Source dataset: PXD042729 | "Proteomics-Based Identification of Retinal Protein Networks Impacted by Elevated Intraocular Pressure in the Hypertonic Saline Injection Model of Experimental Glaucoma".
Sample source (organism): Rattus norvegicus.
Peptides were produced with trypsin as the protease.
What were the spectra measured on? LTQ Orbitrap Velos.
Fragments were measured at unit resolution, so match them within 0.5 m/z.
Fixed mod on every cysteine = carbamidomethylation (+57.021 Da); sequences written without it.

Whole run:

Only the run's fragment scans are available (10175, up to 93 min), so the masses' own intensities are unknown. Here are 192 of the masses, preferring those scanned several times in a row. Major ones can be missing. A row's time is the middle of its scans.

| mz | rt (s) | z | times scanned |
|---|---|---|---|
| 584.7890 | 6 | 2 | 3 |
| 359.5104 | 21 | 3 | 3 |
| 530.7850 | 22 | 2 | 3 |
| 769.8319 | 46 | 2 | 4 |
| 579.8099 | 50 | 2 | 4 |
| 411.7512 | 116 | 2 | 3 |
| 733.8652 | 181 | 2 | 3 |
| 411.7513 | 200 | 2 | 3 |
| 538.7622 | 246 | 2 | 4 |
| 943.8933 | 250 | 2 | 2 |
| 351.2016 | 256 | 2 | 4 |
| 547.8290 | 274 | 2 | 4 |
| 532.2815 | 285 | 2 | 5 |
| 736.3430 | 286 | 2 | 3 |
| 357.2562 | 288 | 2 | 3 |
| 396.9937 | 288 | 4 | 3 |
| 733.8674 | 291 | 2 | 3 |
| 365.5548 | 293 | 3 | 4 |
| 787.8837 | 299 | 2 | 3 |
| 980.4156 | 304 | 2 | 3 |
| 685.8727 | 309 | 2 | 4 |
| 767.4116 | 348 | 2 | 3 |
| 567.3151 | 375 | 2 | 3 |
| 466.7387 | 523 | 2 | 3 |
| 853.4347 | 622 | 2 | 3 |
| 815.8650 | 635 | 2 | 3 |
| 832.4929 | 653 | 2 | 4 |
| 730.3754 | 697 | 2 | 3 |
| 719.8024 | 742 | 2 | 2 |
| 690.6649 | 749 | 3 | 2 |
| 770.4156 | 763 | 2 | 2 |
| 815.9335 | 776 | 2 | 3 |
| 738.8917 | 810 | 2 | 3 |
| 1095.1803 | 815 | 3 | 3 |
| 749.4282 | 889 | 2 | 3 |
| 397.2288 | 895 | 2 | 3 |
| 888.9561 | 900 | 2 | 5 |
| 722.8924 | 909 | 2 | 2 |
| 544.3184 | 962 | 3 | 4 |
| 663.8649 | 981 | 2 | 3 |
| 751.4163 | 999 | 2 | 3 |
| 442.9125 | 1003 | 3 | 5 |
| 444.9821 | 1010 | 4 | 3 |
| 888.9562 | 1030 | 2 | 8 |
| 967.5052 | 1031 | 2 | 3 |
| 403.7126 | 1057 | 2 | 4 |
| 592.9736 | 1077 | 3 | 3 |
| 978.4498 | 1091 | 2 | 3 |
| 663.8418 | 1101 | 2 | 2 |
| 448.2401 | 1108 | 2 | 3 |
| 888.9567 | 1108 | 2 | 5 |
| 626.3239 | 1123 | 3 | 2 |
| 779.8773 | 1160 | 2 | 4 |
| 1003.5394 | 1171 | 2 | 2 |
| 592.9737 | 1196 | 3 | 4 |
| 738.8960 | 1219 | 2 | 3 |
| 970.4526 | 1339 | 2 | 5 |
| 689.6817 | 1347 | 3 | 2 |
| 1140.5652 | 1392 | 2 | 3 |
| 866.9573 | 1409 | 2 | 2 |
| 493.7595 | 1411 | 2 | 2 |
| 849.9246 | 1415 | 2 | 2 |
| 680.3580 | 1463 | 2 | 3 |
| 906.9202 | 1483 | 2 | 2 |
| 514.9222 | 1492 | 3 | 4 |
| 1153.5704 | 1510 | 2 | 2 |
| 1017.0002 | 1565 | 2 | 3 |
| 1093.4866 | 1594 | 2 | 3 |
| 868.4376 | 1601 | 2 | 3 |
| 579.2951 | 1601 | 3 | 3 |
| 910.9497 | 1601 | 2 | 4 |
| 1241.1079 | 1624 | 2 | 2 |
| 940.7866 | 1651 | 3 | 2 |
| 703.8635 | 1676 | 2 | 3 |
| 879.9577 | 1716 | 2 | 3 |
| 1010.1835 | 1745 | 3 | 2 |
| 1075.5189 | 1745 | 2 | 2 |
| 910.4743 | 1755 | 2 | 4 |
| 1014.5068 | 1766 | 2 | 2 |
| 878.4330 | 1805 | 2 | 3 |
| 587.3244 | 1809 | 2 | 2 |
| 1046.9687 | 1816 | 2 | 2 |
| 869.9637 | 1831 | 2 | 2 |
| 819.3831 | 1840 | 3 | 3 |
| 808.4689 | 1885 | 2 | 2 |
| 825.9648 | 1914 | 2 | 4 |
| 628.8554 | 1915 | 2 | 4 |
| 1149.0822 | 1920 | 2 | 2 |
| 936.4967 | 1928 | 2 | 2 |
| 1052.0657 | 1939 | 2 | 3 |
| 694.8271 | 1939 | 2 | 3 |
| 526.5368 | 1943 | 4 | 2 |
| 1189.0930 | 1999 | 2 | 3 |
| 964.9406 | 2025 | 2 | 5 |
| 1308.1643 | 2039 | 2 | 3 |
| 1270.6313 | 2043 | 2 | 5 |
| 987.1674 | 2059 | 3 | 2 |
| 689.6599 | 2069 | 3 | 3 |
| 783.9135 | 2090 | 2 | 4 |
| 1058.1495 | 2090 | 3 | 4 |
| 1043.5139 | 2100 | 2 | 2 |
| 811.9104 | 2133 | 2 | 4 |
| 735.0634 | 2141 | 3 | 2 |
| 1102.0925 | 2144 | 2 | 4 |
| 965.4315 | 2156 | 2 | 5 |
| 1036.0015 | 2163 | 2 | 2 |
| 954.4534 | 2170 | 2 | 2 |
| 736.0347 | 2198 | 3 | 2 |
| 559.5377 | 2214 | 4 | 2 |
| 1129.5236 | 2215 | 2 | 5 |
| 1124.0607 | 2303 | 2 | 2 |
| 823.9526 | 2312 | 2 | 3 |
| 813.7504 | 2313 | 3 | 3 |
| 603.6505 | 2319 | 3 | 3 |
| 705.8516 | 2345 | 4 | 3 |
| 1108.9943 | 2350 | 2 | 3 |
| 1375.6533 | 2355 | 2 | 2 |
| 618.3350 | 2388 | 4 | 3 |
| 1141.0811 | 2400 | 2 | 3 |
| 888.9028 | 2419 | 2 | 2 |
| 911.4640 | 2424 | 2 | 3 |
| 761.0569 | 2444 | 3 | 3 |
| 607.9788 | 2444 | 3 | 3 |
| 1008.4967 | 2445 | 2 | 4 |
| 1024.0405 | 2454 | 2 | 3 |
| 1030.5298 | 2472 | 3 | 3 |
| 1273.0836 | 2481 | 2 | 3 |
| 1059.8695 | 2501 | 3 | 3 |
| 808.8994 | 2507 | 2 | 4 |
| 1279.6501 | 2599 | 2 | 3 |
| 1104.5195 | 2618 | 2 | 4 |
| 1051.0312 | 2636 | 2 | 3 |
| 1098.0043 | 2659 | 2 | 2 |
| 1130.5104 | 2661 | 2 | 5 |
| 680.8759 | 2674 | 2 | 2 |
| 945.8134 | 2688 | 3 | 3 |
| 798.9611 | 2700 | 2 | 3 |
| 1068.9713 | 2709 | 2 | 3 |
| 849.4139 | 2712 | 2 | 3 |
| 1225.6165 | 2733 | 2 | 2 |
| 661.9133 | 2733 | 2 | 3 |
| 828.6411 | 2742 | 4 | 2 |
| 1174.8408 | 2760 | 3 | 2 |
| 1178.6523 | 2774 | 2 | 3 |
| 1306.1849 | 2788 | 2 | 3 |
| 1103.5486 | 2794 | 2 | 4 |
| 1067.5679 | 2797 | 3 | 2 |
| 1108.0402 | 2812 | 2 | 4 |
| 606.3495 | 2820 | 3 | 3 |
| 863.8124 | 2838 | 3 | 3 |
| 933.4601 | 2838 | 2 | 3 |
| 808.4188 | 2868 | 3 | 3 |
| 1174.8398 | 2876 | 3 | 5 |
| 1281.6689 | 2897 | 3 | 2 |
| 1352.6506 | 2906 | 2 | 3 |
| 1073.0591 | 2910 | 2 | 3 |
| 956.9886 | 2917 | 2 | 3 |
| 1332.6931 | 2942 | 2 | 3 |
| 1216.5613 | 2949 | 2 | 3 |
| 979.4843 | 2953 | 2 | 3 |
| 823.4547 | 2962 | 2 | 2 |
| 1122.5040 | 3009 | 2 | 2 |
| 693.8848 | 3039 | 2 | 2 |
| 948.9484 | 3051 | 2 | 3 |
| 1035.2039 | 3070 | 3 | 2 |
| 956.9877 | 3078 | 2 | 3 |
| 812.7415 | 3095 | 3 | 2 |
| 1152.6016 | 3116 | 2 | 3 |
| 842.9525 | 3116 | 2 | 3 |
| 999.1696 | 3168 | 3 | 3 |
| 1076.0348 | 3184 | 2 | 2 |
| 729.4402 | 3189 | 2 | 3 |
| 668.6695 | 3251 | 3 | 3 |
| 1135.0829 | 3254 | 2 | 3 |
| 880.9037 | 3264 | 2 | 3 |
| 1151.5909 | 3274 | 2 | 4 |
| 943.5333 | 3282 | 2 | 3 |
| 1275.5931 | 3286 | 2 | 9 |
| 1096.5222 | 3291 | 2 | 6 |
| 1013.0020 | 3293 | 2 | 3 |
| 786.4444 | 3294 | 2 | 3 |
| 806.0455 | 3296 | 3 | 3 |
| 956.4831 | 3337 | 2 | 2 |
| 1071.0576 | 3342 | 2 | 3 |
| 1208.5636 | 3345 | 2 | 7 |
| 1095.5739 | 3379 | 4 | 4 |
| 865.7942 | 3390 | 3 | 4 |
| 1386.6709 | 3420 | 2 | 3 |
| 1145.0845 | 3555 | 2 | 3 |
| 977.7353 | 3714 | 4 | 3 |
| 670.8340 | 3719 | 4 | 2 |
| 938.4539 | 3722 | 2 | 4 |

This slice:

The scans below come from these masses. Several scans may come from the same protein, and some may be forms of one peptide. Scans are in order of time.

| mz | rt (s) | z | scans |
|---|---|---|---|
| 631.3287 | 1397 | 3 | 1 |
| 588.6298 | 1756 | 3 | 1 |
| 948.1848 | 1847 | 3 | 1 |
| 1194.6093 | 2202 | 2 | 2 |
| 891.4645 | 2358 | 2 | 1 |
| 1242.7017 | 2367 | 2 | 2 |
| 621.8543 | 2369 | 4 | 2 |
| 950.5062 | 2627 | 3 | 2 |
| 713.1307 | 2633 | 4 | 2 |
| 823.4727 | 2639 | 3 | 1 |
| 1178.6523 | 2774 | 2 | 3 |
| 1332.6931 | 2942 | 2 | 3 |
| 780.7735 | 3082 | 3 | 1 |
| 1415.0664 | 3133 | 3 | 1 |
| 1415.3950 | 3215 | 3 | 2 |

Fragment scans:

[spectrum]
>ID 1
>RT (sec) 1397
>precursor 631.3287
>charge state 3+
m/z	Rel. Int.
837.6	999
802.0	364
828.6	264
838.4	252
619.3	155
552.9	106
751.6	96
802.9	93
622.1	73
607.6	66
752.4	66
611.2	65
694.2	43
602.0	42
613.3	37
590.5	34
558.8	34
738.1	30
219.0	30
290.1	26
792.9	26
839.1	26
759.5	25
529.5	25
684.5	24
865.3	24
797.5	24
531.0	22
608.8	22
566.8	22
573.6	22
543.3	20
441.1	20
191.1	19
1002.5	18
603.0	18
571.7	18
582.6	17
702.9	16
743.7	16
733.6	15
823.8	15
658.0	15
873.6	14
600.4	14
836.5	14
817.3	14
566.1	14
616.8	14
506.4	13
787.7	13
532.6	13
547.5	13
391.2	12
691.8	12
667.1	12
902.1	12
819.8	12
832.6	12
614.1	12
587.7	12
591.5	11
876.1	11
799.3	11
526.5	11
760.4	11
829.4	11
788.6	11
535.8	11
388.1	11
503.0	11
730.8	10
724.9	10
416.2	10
Peptide matches:
1. AFATDITDAEEDKIPKK (99%)
Source protein: S-arrestin (Sag, P15887)
Fragment ions:
- 613.3: y5
- 751.6: y13++
- 802.0: y14++
- 837.6: y15++
- 558.8: y15+++
- 219.0: b2
- 290.1: b3
- 619.3: b6
- 792.9: y14-H2O++
- 828.6: y15-H2O++
- 552.9: y15-H2O+++

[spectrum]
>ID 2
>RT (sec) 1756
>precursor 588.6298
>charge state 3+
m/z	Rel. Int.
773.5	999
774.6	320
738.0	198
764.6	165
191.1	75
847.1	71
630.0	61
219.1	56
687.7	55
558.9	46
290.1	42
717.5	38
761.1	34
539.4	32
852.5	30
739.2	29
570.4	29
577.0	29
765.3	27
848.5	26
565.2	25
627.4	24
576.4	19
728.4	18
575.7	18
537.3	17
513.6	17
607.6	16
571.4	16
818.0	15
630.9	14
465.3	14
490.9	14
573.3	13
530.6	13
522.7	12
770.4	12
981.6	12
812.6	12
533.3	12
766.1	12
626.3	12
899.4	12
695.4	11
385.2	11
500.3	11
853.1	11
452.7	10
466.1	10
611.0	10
Relative to scan 1, this peptide measures about 128.10 Da lighter. The peaks in common include that scan's b2 and b3. Shifted by that mass, divided by the ion's charge: that scan's y13++ to 687.7 (y12++ here), y14++ to 738.0 (y13++ here), y15++ to 773.5 (y14++ here).
Peptide matches:
1. AFATDITDAEEDKIPK (99%)
Source protein: S-arrestin (Sag, P15887)
Fragment ions:
- 630.0: y11++
- 687.7: y12++
- 738.0: y13++
- 773.5: y14++
- 847.1: y15++
- 219.1: b2
- 290.1: b3
- 761.1: b14++
- 764.6: y14-H2O++
- 191.1: a2

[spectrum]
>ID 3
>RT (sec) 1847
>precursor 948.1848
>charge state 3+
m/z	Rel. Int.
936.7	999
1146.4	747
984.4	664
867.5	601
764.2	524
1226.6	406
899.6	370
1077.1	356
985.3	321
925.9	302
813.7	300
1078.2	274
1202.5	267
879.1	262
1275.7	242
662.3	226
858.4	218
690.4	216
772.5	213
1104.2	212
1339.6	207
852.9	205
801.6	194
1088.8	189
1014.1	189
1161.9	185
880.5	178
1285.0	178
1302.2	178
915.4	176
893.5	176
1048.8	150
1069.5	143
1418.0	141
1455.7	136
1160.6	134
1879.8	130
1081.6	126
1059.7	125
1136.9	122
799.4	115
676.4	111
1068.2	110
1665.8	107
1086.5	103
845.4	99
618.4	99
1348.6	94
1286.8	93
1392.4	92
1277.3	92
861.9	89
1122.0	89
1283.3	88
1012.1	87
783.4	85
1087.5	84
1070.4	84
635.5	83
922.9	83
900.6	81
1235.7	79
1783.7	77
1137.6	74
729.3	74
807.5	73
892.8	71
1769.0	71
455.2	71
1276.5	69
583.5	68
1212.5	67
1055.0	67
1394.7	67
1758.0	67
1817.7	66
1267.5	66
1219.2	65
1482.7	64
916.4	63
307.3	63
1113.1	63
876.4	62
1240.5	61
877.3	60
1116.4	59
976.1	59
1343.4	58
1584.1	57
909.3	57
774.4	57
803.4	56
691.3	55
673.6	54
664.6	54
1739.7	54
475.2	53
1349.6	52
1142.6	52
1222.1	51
Peptide matches:
1. EIYFHGEPIPVTVTVTNNTEKVVKK (99%)
Source protein: S-arrestin (Sag, P15887)
Fragment ions:
- 1059.7: y9
- 1160.6: y10
- 879.1: y16++
- 984.4: y18++
- 1048.8: y19++
- 1077.1: y20++
- 764.2: y21+++
- 1219.2: y22++
- 867.5: y23+++
- 690.4: b5
- 876.4: b7
- 1086.5: b9
- 1482.7: b13
- 1122.0: b20++
- 1285.0: b23++
- 899.6: b24+++
- 455.2: y4-H2O
- 583.5: y5-H2O
- 1142.6: y10-H2O
- 1068.2: y20-H2O++
- 729.3: b6-H2O
- 858.4: b7-H2O
- 783.4: b14-H2O++
- 1275.7: b23-H2O++
- 662.3: a5
- 1226.6: b22-H2O++ or b22-NH3++
- 691.3: b5 13C
- 1087.5: b9 13C

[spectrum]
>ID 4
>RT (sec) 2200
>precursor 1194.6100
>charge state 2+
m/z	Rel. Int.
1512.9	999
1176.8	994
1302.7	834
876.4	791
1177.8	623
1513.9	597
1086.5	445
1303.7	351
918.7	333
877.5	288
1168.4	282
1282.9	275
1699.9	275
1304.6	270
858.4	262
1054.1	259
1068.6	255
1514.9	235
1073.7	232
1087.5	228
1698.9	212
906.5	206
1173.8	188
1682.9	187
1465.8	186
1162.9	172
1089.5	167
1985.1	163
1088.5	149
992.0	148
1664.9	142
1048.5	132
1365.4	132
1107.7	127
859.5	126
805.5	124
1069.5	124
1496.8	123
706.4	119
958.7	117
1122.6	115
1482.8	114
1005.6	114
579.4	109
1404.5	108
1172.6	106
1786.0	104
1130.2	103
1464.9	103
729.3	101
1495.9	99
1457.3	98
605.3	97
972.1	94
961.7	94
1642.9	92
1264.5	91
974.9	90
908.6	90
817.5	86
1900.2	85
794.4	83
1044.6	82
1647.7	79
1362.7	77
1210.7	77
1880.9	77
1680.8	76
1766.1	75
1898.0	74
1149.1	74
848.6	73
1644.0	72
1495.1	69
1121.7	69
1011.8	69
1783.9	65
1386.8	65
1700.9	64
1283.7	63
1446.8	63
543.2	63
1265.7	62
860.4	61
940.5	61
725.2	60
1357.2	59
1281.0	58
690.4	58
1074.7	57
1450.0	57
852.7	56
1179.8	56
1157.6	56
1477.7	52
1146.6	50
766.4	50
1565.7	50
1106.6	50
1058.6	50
Against scan 3, this peptide measures about 454.33 Da lighter. Shared peaks include that scan's b5, b7, b9 and b13. Shifted by that mass, divided by the ion's charge: that scan's y9 to 605.3 (y5 here), y10 to 706.4 (y6 here), y22++ to 992.0 (y18++ here).
Peptide matches:
1. EIYFHGEPIPVTVTVTNNTEK (99%)
Source protein: S-arrestin (Sag, P15887)
Fragment ions:
- 605.3: y5
- 706.4: y6
- 805.5: y7
- 906.5: y8
- 1005.6: y9
- 1106.6: y10
- 1302.7: y12
- 1512.9: y14
- 1698.9: y16
- 918.7: y17++
- 992.0: y18++
- 1073.7: y19++
- 1130.2: y20++
- 690.4: b5
- 876.4: b7
- 1086.5: b9
- 1482.8: b13
- 1682.9: b15
- 1783.9: b16
- 1898.0: b17
- 1680.8: y16-H2O
- 729.3: b6-H2O
- 858.4: b7-H2O
- 1068.6: b9-H2O
- 1464.9: b13-H2O
- 1565.7: b14-H2O
- 1664.9: b15-H2O
- 1880.9: b17-NH3
- 1058.6: a9
- 859.5: b7-H2O 13C
- 877.5: b7 13C
- 1069.5: b9-H2O 13C
- 1087.5: b9 13C
- 1303.7: y12 13C
- 1513.9: y14 13C
- 1699.9: y16 13C

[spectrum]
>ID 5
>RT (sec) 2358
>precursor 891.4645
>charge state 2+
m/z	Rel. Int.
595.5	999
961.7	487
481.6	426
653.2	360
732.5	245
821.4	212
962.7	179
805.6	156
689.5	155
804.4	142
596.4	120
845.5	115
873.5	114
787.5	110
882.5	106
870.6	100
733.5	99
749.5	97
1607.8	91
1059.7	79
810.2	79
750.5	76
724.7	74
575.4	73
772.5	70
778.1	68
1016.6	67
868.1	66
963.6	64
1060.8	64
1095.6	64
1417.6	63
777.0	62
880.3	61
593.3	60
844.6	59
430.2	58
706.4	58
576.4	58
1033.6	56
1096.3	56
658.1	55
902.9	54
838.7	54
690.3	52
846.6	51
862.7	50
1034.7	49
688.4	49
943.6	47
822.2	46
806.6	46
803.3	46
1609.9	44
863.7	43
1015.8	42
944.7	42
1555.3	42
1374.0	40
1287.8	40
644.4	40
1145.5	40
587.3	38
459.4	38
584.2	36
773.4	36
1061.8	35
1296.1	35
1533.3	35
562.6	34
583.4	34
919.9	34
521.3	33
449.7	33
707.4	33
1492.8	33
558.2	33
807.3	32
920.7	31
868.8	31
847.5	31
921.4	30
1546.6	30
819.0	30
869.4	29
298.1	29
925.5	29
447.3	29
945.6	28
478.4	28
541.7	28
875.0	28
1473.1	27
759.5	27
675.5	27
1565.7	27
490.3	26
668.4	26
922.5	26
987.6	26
Peptide matches:
1. YGQEDIDVIGLTFRR (99%)
Source protein: S-arrestin (Sag, P15887)
Fragment ions:
- 749.5: y6
- 862.7: y7
- 961.7: y8
- 481.6: y8++
- 595.5: y10++
- 653.2: y11++
- 593.3: b5
- 706.4: b6
- 821.4: b7
- 1033.6: b9
- 1607.8: b14
- 675.5: y5-NH3
- 732.5: y6-NH3
- 844.6: y7-H2O
- 845.5: y7-NH3
- 943.6: y8-H2O
- 1059.7: y9-NH3
- 575.4: b5-H2O
- 688.4: b6-H2O
- 689.5: b6-NH3
- 803.3: b7-H2O
- 804.4: b7-NH3 or b14++
- 882.5: p-H2O++
- 690.3: b6-NH3 13C
- 707.4: b6 13C
- 733.5: y6-NH3 13C
- 822.2: b7 13C
- 846.6: y7-NH3 13C
- 962.7: y8 13C
- 1060.8: y9-NH3 13C

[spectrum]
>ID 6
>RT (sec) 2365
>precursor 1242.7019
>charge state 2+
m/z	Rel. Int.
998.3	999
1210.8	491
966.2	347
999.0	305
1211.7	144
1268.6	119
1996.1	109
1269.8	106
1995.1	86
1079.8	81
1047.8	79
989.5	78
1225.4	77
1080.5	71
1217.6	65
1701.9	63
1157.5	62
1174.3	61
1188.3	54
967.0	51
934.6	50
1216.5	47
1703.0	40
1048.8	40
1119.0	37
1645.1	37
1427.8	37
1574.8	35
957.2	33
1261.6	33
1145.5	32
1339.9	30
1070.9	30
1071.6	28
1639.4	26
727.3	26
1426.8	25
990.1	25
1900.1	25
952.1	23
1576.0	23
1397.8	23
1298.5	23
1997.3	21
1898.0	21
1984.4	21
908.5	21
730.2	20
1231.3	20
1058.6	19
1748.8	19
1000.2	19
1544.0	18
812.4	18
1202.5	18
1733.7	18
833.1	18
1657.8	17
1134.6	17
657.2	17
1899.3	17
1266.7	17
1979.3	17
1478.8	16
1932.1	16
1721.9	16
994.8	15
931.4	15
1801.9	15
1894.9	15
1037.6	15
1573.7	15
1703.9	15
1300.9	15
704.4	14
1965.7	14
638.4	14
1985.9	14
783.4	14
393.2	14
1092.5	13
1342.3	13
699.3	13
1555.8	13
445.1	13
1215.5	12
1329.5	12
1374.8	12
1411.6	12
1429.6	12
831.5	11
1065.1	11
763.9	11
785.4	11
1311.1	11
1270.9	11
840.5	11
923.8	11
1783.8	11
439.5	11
Peptide matches:
1. VQVYPPVGAM[+15.9949]SAPTQLQLSLLKK (99%)
Source protein: S-arrestin (Sag, P15887)
Fragment ions:
- 1268.6: y11
- 1339.9: y12
- 1426.8: y13
- 1645.1: y15
- 1701.9: y16
- 1898.0: y18
- 1995.1: y19
- 998.3: y19++
- 1079.8: y20++
- 1145.5: b11
- 1216.5: b12
- 1397.8: b14-NH3
- 1269.8: y11 13C
- 1703.0: y16 13C
- 1996.1: y19 13C

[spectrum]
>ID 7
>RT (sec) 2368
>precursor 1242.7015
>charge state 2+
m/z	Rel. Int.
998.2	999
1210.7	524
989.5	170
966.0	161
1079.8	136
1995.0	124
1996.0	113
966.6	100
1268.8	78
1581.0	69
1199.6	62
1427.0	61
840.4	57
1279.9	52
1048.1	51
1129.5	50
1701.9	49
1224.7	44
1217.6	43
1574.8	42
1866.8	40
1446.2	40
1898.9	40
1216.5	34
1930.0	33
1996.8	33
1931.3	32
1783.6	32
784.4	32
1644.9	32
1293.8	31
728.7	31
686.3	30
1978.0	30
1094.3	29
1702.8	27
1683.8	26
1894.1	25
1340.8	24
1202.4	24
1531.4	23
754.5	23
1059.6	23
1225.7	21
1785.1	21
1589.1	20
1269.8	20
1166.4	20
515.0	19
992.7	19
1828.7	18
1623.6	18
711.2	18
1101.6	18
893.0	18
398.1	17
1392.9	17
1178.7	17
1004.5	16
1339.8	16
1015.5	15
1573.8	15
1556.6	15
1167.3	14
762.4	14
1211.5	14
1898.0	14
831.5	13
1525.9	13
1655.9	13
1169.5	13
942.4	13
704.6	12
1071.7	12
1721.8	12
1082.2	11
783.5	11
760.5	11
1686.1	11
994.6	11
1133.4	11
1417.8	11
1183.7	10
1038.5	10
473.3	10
The same precursor as scan 6 and at about the same time. The peaks in common include that scan's b12, y11, y13, y15, y16, y19, y19++ and y20++.
Peptide matches:
1. VQVYPPVGAM[+15.9949]SAPTQLQLSLLKK (99%)
Source protein: S-arrestin (Sag, P15887)
Fragment ions:
- 1268.8: y11
- 1427.0: y13
- 1644.9: y15
- 1701.9: y16
- 1995.0: y19
- 998.2: y19++
- 1079.8: y20++
- 840.4: b8
- 1216.5: b12
- 1978.0: y19-NH3
- 1199.6: b12-NH3
- 989.5: y19-H2O++ or y19-NH3++
- 1269.8: y11 13C
- 1702.8: y16 13C
- 1996.0: y19 13C

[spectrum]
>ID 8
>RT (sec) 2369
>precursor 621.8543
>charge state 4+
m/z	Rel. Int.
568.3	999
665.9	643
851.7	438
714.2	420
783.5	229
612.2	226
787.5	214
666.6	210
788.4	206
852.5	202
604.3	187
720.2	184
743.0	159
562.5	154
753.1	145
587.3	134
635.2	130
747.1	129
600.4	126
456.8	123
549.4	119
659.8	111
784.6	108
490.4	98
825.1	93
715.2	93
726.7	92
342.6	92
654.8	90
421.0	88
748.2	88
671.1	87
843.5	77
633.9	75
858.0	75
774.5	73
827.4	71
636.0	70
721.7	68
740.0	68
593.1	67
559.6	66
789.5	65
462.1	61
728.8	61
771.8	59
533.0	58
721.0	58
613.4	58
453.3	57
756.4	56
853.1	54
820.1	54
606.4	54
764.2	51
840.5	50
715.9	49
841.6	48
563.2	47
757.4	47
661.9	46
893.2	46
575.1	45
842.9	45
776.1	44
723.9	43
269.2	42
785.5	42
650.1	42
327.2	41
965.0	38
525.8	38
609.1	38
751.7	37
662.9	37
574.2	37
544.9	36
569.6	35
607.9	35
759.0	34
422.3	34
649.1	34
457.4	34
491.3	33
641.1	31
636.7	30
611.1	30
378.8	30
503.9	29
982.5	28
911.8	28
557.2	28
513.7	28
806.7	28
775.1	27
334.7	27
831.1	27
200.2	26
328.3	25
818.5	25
Peptide matches:
1. VQVYPPVGAM[+15.9949]SAPTQLQLSLLKK (90%)
Source protein: S-arrestin (Sag, P15887)
Fragment ions:
- 635.2: y11++
- 714.2: y13++
- 787.5: y14++
- 549.4: y15+++
- 851.7: y16++
- 568.3: y16+++
- 665.9: y19+++
- 720.2: y20+++
- 327.2: b3
- 490.4: b4
- 587.3: b5
- 783.5: b7
- 840.5: b8
- 421.0: b8++
- 491.3: b4 13C
- 784.6: b7 13C

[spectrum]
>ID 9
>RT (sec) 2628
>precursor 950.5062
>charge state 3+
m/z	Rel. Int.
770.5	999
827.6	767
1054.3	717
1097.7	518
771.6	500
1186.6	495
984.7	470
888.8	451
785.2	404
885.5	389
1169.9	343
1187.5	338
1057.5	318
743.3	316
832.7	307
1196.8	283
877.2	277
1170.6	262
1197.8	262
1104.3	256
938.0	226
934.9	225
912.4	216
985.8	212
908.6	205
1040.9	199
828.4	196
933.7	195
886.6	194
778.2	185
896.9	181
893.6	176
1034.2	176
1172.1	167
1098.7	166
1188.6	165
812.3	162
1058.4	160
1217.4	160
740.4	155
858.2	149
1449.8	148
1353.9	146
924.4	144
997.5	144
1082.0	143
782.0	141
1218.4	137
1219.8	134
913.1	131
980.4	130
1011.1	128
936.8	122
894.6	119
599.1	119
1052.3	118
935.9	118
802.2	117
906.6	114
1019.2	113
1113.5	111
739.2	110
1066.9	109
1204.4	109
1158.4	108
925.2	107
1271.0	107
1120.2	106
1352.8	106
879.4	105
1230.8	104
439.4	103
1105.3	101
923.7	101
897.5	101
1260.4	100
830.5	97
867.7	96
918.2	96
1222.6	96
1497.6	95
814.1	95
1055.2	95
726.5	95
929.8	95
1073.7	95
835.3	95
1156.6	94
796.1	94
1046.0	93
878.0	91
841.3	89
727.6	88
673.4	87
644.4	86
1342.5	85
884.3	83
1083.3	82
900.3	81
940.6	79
Peptide matches:
1. DYIDHVSQVEPVDGVVLVDPELVKGK (99%)
Source protein: S-arrestin (Sag, P15887)
Fragment ions:
- 673.4: y6
- 770.5: y7
- 885.5: y8
- 984.7: y9
- 1097.7: y10
- 1196.8: y11
- 1352.8: y13
- 832.7: y16++
- 1054.3: y20++
- 1172.1: y22++
- 743.3: b6
- 1057.5: b9
- 1186.6: b10
- 827.6: b15++
- 933.7: b17++
- 812.3: b7-H2O
- 940.6: b8-H2O
- 771.6: y7 13C
- 886.6: y8 13C
- 985.8: y9 13C
- 1058.4: b9 13C
- 1098.7: y10 13C
- 1187.5: b10 13C
- 1197.8: y11 13C

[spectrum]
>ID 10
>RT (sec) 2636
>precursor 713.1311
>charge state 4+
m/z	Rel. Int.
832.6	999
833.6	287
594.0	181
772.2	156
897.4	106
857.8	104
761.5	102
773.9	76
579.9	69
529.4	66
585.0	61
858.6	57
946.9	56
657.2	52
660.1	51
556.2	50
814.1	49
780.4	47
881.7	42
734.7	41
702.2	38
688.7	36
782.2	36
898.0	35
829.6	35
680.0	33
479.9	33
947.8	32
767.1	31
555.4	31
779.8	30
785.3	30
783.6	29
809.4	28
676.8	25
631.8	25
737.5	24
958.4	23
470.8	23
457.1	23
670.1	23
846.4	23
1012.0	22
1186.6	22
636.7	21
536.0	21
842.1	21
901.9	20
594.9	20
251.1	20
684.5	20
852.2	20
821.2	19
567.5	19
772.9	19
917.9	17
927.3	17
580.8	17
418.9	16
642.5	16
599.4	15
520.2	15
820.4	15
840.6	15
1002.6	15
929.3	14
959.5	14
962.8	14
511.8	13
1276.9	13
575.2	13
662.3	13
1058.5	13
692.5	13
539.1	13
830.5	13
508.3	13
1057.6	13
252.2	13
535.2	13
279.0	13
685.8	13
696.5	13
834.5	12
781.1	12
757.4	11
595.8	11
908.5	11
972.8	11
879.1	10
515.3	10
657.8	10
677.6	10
Peptide matches:
1. DYIDHVSQVEPVDGVVLVDPELVKGK (90%)
Source protein: S-arrestin (Sag, P15887)
Fragment ions:
- 734.7: y14++
- 832.6: y16++
- 897.4: y17++
- 857.8: y24+++
- 958.4: b8
- 529.4: b9++
- 1186.6: b10
- 594.0: b10++
- 251.1: a2
- 959.5: b8 13C

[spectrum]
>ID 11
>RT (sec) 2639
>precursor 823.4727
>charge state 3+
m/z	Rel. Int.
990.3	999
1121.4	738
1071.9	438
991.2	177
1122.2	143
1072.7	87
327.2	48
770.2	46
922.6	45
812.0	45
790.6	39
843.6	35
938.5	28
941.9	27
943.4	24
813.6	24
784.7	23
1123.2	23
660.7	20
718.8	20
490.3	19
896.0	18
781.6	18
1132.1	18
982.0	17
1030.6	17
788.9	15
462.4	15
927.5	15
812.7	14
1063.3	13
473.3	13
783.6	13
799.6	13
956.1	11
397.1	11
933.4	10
Peptide matches:
1. VQVYPPVGAMSAPTQLQLSLLKK (60%)
2. something else (40%)
Source protein: S-arrestin (Sag, P15887), if the peptide is right
Fragment ions:
- 843.6: y16++
- 941.9: y18++
- 990.3: y19++
- 1071.9: y20++
- 1121.4: y21++
- 790.6: y22+++
- 327.2: b3

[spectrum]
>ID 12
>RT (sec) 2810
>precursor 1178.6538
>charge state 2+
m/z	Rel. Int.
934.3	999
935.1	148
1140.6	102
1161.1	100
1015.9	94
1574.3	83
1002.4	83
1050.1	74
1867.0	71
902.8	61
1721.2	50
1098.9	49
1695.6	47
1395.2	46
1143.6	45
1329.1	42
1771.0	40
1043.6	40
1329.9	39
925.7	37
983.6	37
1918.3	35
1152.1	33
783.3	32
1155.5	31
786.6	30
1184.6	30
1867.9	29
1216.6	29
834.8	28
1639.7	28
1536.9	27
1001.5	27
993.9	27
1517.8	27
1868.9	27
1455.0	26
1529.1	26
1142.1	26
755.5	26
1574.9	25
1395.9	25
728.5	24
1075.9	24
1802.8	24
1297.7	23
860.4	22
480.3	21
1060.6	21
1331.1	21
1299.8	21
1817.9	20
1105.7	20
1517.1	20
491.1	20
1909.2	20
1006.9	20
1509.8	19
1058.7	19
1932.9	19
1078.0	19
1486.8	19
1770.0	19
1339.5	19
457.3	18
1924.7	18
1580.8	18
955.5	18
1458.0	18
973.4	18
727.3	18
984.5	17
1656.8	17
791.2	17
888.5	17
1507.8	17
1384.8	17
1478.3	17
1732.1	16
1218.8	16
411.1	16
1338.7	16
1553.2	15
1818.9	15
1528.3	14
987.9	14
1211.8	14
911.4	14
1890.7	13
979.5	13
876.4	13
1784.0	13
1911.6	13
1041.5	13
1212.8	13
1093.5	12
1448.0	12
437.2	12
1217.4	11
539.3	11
Compared with scan 7, this peptide measures about 128.10 Da lighter. Shared peaks include that scan's b12. Shifted by that mass, divided by the ion's charge: scan 7's y11 to 1140.6 (y10 here), y19 to 1867.0 (y18 here), y19++ to 934.3 (y18++ here), y20++ to 1015.9 (y19++ here).
Peptide matches:
1. VQVYPPVGAM[+15.9949]SAPTQLQLSLLK (99%)
Source protein: S-arrestin (Sag, P15887)
Fragment ions:
- 1043.6: y9
- 1140.6: y10
- 1867.0: y18
- 934.3: y18++
- 1015.9: y19++
- 783.3: b7
- 1216.6: b12
- 755.5: a7
- 1217.4: b12 13C
- 1867.9: y18 13C

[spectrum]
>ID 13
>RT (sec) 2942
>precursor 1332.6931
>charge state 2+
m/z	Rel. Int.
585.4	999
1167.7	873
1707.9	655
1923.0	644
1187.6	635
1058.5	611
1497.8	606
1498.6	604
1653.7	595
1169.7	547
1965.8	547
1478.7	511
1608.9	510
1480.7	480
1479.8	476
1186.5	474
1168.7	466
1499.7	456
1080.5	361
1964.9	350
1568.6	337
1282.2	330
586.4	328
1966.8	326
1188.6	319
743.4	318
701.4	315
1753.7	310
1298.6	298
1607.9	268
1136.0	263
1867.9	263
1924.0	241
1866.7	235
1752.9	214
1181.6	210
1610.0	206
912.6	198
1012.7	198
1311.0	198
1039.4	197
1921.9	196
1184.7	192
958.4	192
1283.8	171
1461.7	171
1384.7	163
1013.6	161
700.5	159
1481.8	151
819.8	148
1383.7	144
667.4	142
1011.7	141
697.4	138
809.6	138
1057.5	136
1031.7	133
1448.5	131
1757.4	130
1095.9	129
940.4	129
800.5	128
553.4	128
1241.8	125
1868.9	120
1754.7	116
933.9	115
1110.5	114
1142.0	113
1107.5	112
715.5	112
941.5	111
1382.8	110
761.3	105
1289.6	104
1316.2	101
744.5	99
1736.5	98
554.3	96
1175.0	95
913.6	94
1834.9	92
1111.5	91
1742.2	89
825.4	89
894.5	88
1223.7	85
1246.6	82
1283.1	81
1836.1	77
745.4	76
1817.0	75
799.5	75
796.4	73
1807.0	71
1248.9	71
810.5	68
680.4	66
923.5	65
Against scan 9, this peptide measures about 185.13 Da lighter. Shared peaks include that scan's b6, b9 and b10. Moved by the same mass: that scan's y7 to 585.4 (y5 here), y8 to 700.5 (y6 here), y9 to 799.5 (y7 here), y10 to 912.6 (y8 here), y11 to 1011.7 (y9 here).
Peptide matches:
1. DYIDHVSQVEPVDGVVLVDPELVK (99%)
Source protein: S-arrestin (Sag, P15887)
Fragment ions:
- 585.4: y5
- 700.5: y6
- 799.5: y7
- 912.6: y8
- 1011.7: y9
- 1110.5: y10
- 1167.7: y11
- 1478.7: y14
- 1607.9: y15
- 1834.9: y17
- 1921.9: y18
- 743.4: b6
- 958.4: b8
- 1057.5: b9
- 1186.5: b10
- 1497.8: b13
- 1653.7: b15
- 1752.9: b16
- 1964.9: b18
- 894.5: y8-H2O
- 1817.0: y17-H2O
- 940.4: b8-H2O
- 1039.4: b9-H2O
- 586.4: y5 13C
- 744.5: b6 13C
- 913.6: y8 13C
- 1111.5: y10 13C
- 1168.7: y11 13C
- 1479.8: y14 13C
- 1498.6: b13 13C

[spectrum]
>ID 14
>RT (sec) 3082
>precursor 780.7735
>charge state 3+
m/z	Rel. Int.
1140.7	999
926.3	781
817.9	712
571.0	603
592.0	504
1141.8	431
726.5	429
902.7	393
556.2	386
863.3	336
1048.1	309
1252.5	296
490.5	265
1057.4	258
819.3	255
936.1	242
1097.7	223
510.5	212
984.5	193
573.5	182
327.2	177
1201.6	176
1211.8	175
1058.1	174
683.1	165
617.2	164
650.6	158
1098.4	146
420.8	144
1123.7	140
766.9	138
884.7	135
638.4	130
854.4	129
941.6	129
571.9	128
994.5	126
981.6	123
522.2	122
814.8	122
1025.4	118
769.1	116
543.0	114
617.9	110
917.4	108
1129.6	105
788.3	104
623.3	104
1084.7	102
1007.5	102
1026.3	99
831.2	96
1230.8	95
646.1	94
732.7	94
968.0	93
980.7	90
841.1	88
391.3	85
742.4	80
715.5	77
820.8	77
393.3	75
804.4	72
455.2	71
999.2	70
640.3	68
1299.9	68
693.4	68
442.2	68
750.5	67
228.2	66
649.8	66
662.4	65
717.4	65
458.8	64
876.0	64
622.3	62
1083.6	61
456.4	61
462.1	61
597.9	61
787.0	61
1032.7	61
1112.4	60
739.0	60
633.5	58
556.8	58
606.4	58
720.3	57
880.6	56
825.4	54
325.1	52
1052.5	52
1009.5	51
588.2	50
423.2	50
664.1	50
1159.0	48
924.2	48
Compared with scan 12, the neutral mass is about 15.99 Da lighter. Shared peaks include that scan's y10. Shifted by that mass, divided by the ion's charge: that scan's y18++ to 926.3, y19++ to 1007.5.
Peptide matches:
1. VQVYPPVGAMSAPTQLQLSLLK (99%)
Source protein: S-arrestin (Sag, P15887)
Fragment ions:
- 573.5: y5
- 1140.7: y10
- 571.0: y10++
- 1211.8: y11
- 606.4: y11++
- 715.5: y13++
- 926.3: y18++
- 1007.5: y19++
- 1057.4: y20++
- 228.2: b2
- 327.2: b3
- 1129.6: b11
- 884.7: b17++
- 984.5: b19++
- 1097.7: b21++
- 1123.7: y10-NH3
- 1048.1: y20-H2O++
- 556.2: b11-H2O++
- 592.0: b12-H2O++
- 1141.8: y10 13C

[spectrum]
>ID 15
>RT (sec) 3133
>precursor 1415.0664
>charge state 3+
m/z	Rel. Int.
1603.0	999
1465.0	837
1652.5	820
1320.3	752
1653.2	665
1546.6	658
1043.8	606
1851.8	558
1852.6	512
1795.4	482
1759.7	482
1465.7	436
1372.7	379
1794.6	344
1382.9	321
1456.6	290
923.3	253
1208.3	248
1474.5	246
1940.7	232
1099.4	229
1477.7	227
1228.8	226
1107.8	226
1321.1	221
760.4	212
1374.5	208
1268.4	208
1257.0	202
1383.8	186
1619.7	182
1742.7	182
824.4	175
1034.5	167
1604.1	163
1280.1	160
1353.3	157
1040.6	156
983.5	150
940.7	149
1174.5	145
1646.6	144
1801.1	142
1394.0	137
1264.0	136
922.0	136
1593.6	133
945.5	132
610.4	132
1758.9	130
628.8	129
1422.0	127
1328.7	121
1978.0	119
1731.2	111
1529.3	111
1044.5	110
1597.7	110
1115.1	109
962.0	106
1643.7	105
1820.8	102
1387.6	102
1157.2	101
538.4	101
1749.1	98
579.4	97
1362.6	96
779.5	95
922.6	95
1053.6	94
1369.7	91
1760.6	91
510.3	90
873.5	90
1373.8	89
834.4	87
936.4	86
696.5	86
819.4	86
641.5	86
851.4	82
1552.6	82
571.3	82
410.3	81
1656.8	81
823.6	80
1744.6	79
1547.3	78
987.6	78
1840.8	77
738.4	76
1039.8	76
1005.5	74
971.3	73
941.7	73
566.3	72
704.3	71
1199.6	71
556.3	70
Peptide matches:
1. VSVEQIANVVLYSSDYYVKPVASEETQEKVQPNSTLTK (90%)
Source protein: S-arrestin (Sag, P15887)
Fragment ions:
- 760.4: y7
- 987.6: y9
- 1372.7: y12
- 945.5: y17++
- 1043.8: y19++
- 1107.8: y20++
- 1157.2: y21++
- 1465.0: y26++
- 1546.6: y27++
- 1652.5: y29++
- 1758.9: y31++
- 1794.6: y32++
- 1353.3: y36+++
- 940.7: b9
- 1039.8: b10
- 1257.0: b23++
- 1742.7: b31++
- 824.4: b8-NH3
- 1320.3: y23++ or y35+++
- 1603.0: y28++ or y14
- 941.7: b9 13C
- 1373.8: y12 13C

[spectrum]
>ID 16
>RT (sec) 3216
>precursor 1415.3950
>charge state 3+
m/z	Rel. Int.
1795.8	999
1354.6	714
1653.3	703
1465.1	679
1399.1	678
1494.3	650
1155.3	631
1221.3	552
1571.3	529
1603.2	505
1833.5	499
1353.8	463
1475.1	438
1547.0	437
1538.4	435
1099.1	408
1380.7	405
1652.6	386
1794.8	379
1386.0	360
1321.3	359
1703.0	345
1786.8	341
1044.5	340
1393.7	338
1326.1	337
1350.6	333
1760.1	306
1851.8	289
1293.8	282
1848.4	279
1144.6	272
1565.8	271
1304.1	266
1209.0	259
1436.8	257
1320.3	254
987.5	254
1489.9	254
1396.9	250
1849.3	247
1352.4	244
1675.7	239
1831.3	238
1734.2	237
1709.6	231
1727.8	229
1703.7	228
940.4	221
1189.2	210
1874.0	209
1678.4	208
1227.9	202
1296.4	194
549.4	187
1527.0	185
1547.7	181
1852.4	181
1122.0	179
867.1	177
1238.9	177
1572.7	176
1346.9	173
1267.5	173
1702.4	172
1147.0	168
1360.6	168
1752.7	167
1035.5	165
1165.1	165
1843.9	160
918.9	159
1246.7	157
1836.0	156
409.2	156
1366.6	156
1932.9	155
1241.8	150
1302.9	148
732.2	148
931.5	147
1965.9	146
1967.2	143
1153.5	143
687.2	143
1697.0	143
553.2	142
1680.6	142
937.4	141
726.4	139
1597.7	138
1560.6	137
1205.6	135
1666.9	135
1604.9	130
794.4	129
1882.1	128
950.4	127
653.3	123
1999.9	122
Relative to scan 15, the neutral mass is about 0.99 Da heavier. Shared peaks include that scan's b9, y26++, y27++ and y32++.
Peptide matches:
1. VSVEQIANVVLYSSDYYVKPVASEETQEKVQPN[+0.9840]STLTK (60%)
2. VSVEQIANVVLYSSDYYVKPVASEETQ[+0.9840]EKVQPNSTLTK (15%)
3. VSVEQIANVVLYSSDYYVKPVASEETQEKVQ[+0.9840]PNSTLTK (10%)
4. something else (15%)
These differ only in where the modification sits.
Source protein: S-arrestin (Sag, P15887)
Fragment ions (top candidate):
- 549.4: y5
- 867.1: y15++
- 1044.5: y19++
- 1465.1: y26++
- 1547.0: y27++
- 1603.2: y28++
- 1653.3: y29++
- 1702.4: y30++
- 1794.8: y32++
- 1851.8: y33++
- 1353.8: y36+++
- 940.4: b9
- 1489.9: b14
- 1604.9: b15
- 1386.0: b25++
- 1678.4: b30++
- 1848.4: b33++

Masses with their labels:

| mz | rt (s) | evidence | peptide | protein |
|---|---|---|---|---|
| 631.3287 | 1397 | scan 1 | AFATDITDAEEDKIPKK | Sag |
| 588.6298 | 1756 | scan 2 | AFATDITDAEEDKIPK | Sag |
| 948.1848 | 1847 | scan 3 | EIYFHGEPIPVTVTVTNNTEKVVKK | Sag |
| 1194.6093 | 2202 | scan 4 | EIYFHGEPIPVTVTVTNNTEK | Sag |
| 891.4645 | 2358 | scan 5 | YGQEDIDVIGLTFRR | Sag |
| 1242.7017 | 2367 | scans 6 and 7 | VQVYPPVGAM[+15.9949]SAPTQLQLSLLKK | Sag |
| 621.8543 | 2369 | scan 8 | VQVYPPVGAM[+15.9949]SAPTQLQLSLLKK | Sag |
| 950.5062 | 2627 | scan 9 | DYIDHVSQVEPVDGVVLVDPELVKGK | Sag |
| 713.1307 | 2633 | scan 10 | DYIDHVSQVEPVDGVVLVDPELVKGK | Sag |
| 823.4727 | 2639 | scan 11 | VQVYPPVGAMSAPTQLQLSLLKK (uncertain) | Sag, if the peptide is right |
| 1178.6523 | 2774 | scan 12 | VQVYPPVGAM[+15.9949]SAPTQLQLSLLK | Sag |
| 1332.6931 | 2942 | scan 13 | DYIDHVSQVEPVDGVVLVDPELVK | Sag |
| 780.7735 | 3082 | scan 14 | VQVYPPVGAMSAPTQLQLSLLK | Sag |
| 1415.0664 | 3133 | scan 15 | VSVEQIANVVLYSSDYYVKPVASEETQEKVQPNSTLTK | Sag |
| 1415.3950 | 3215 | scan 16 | VSVEQIANVVLYSSDYYVKPVASEETQEKVQPN[+0.9840]STLTK (site uncertain) | Sag |

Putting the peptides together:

- Scans 1, 2, 3, 4, 5, 6, 7, 8, 9, 10, 12, 13, 14, 15 and 16: 10 peptides of S-arrestin (Sag, P15887). These scans cover residues 31-56, 68-82, 89-111, 152-168, 213-237 and 240-277 of its 403 residues. Scan 11 may belong here too.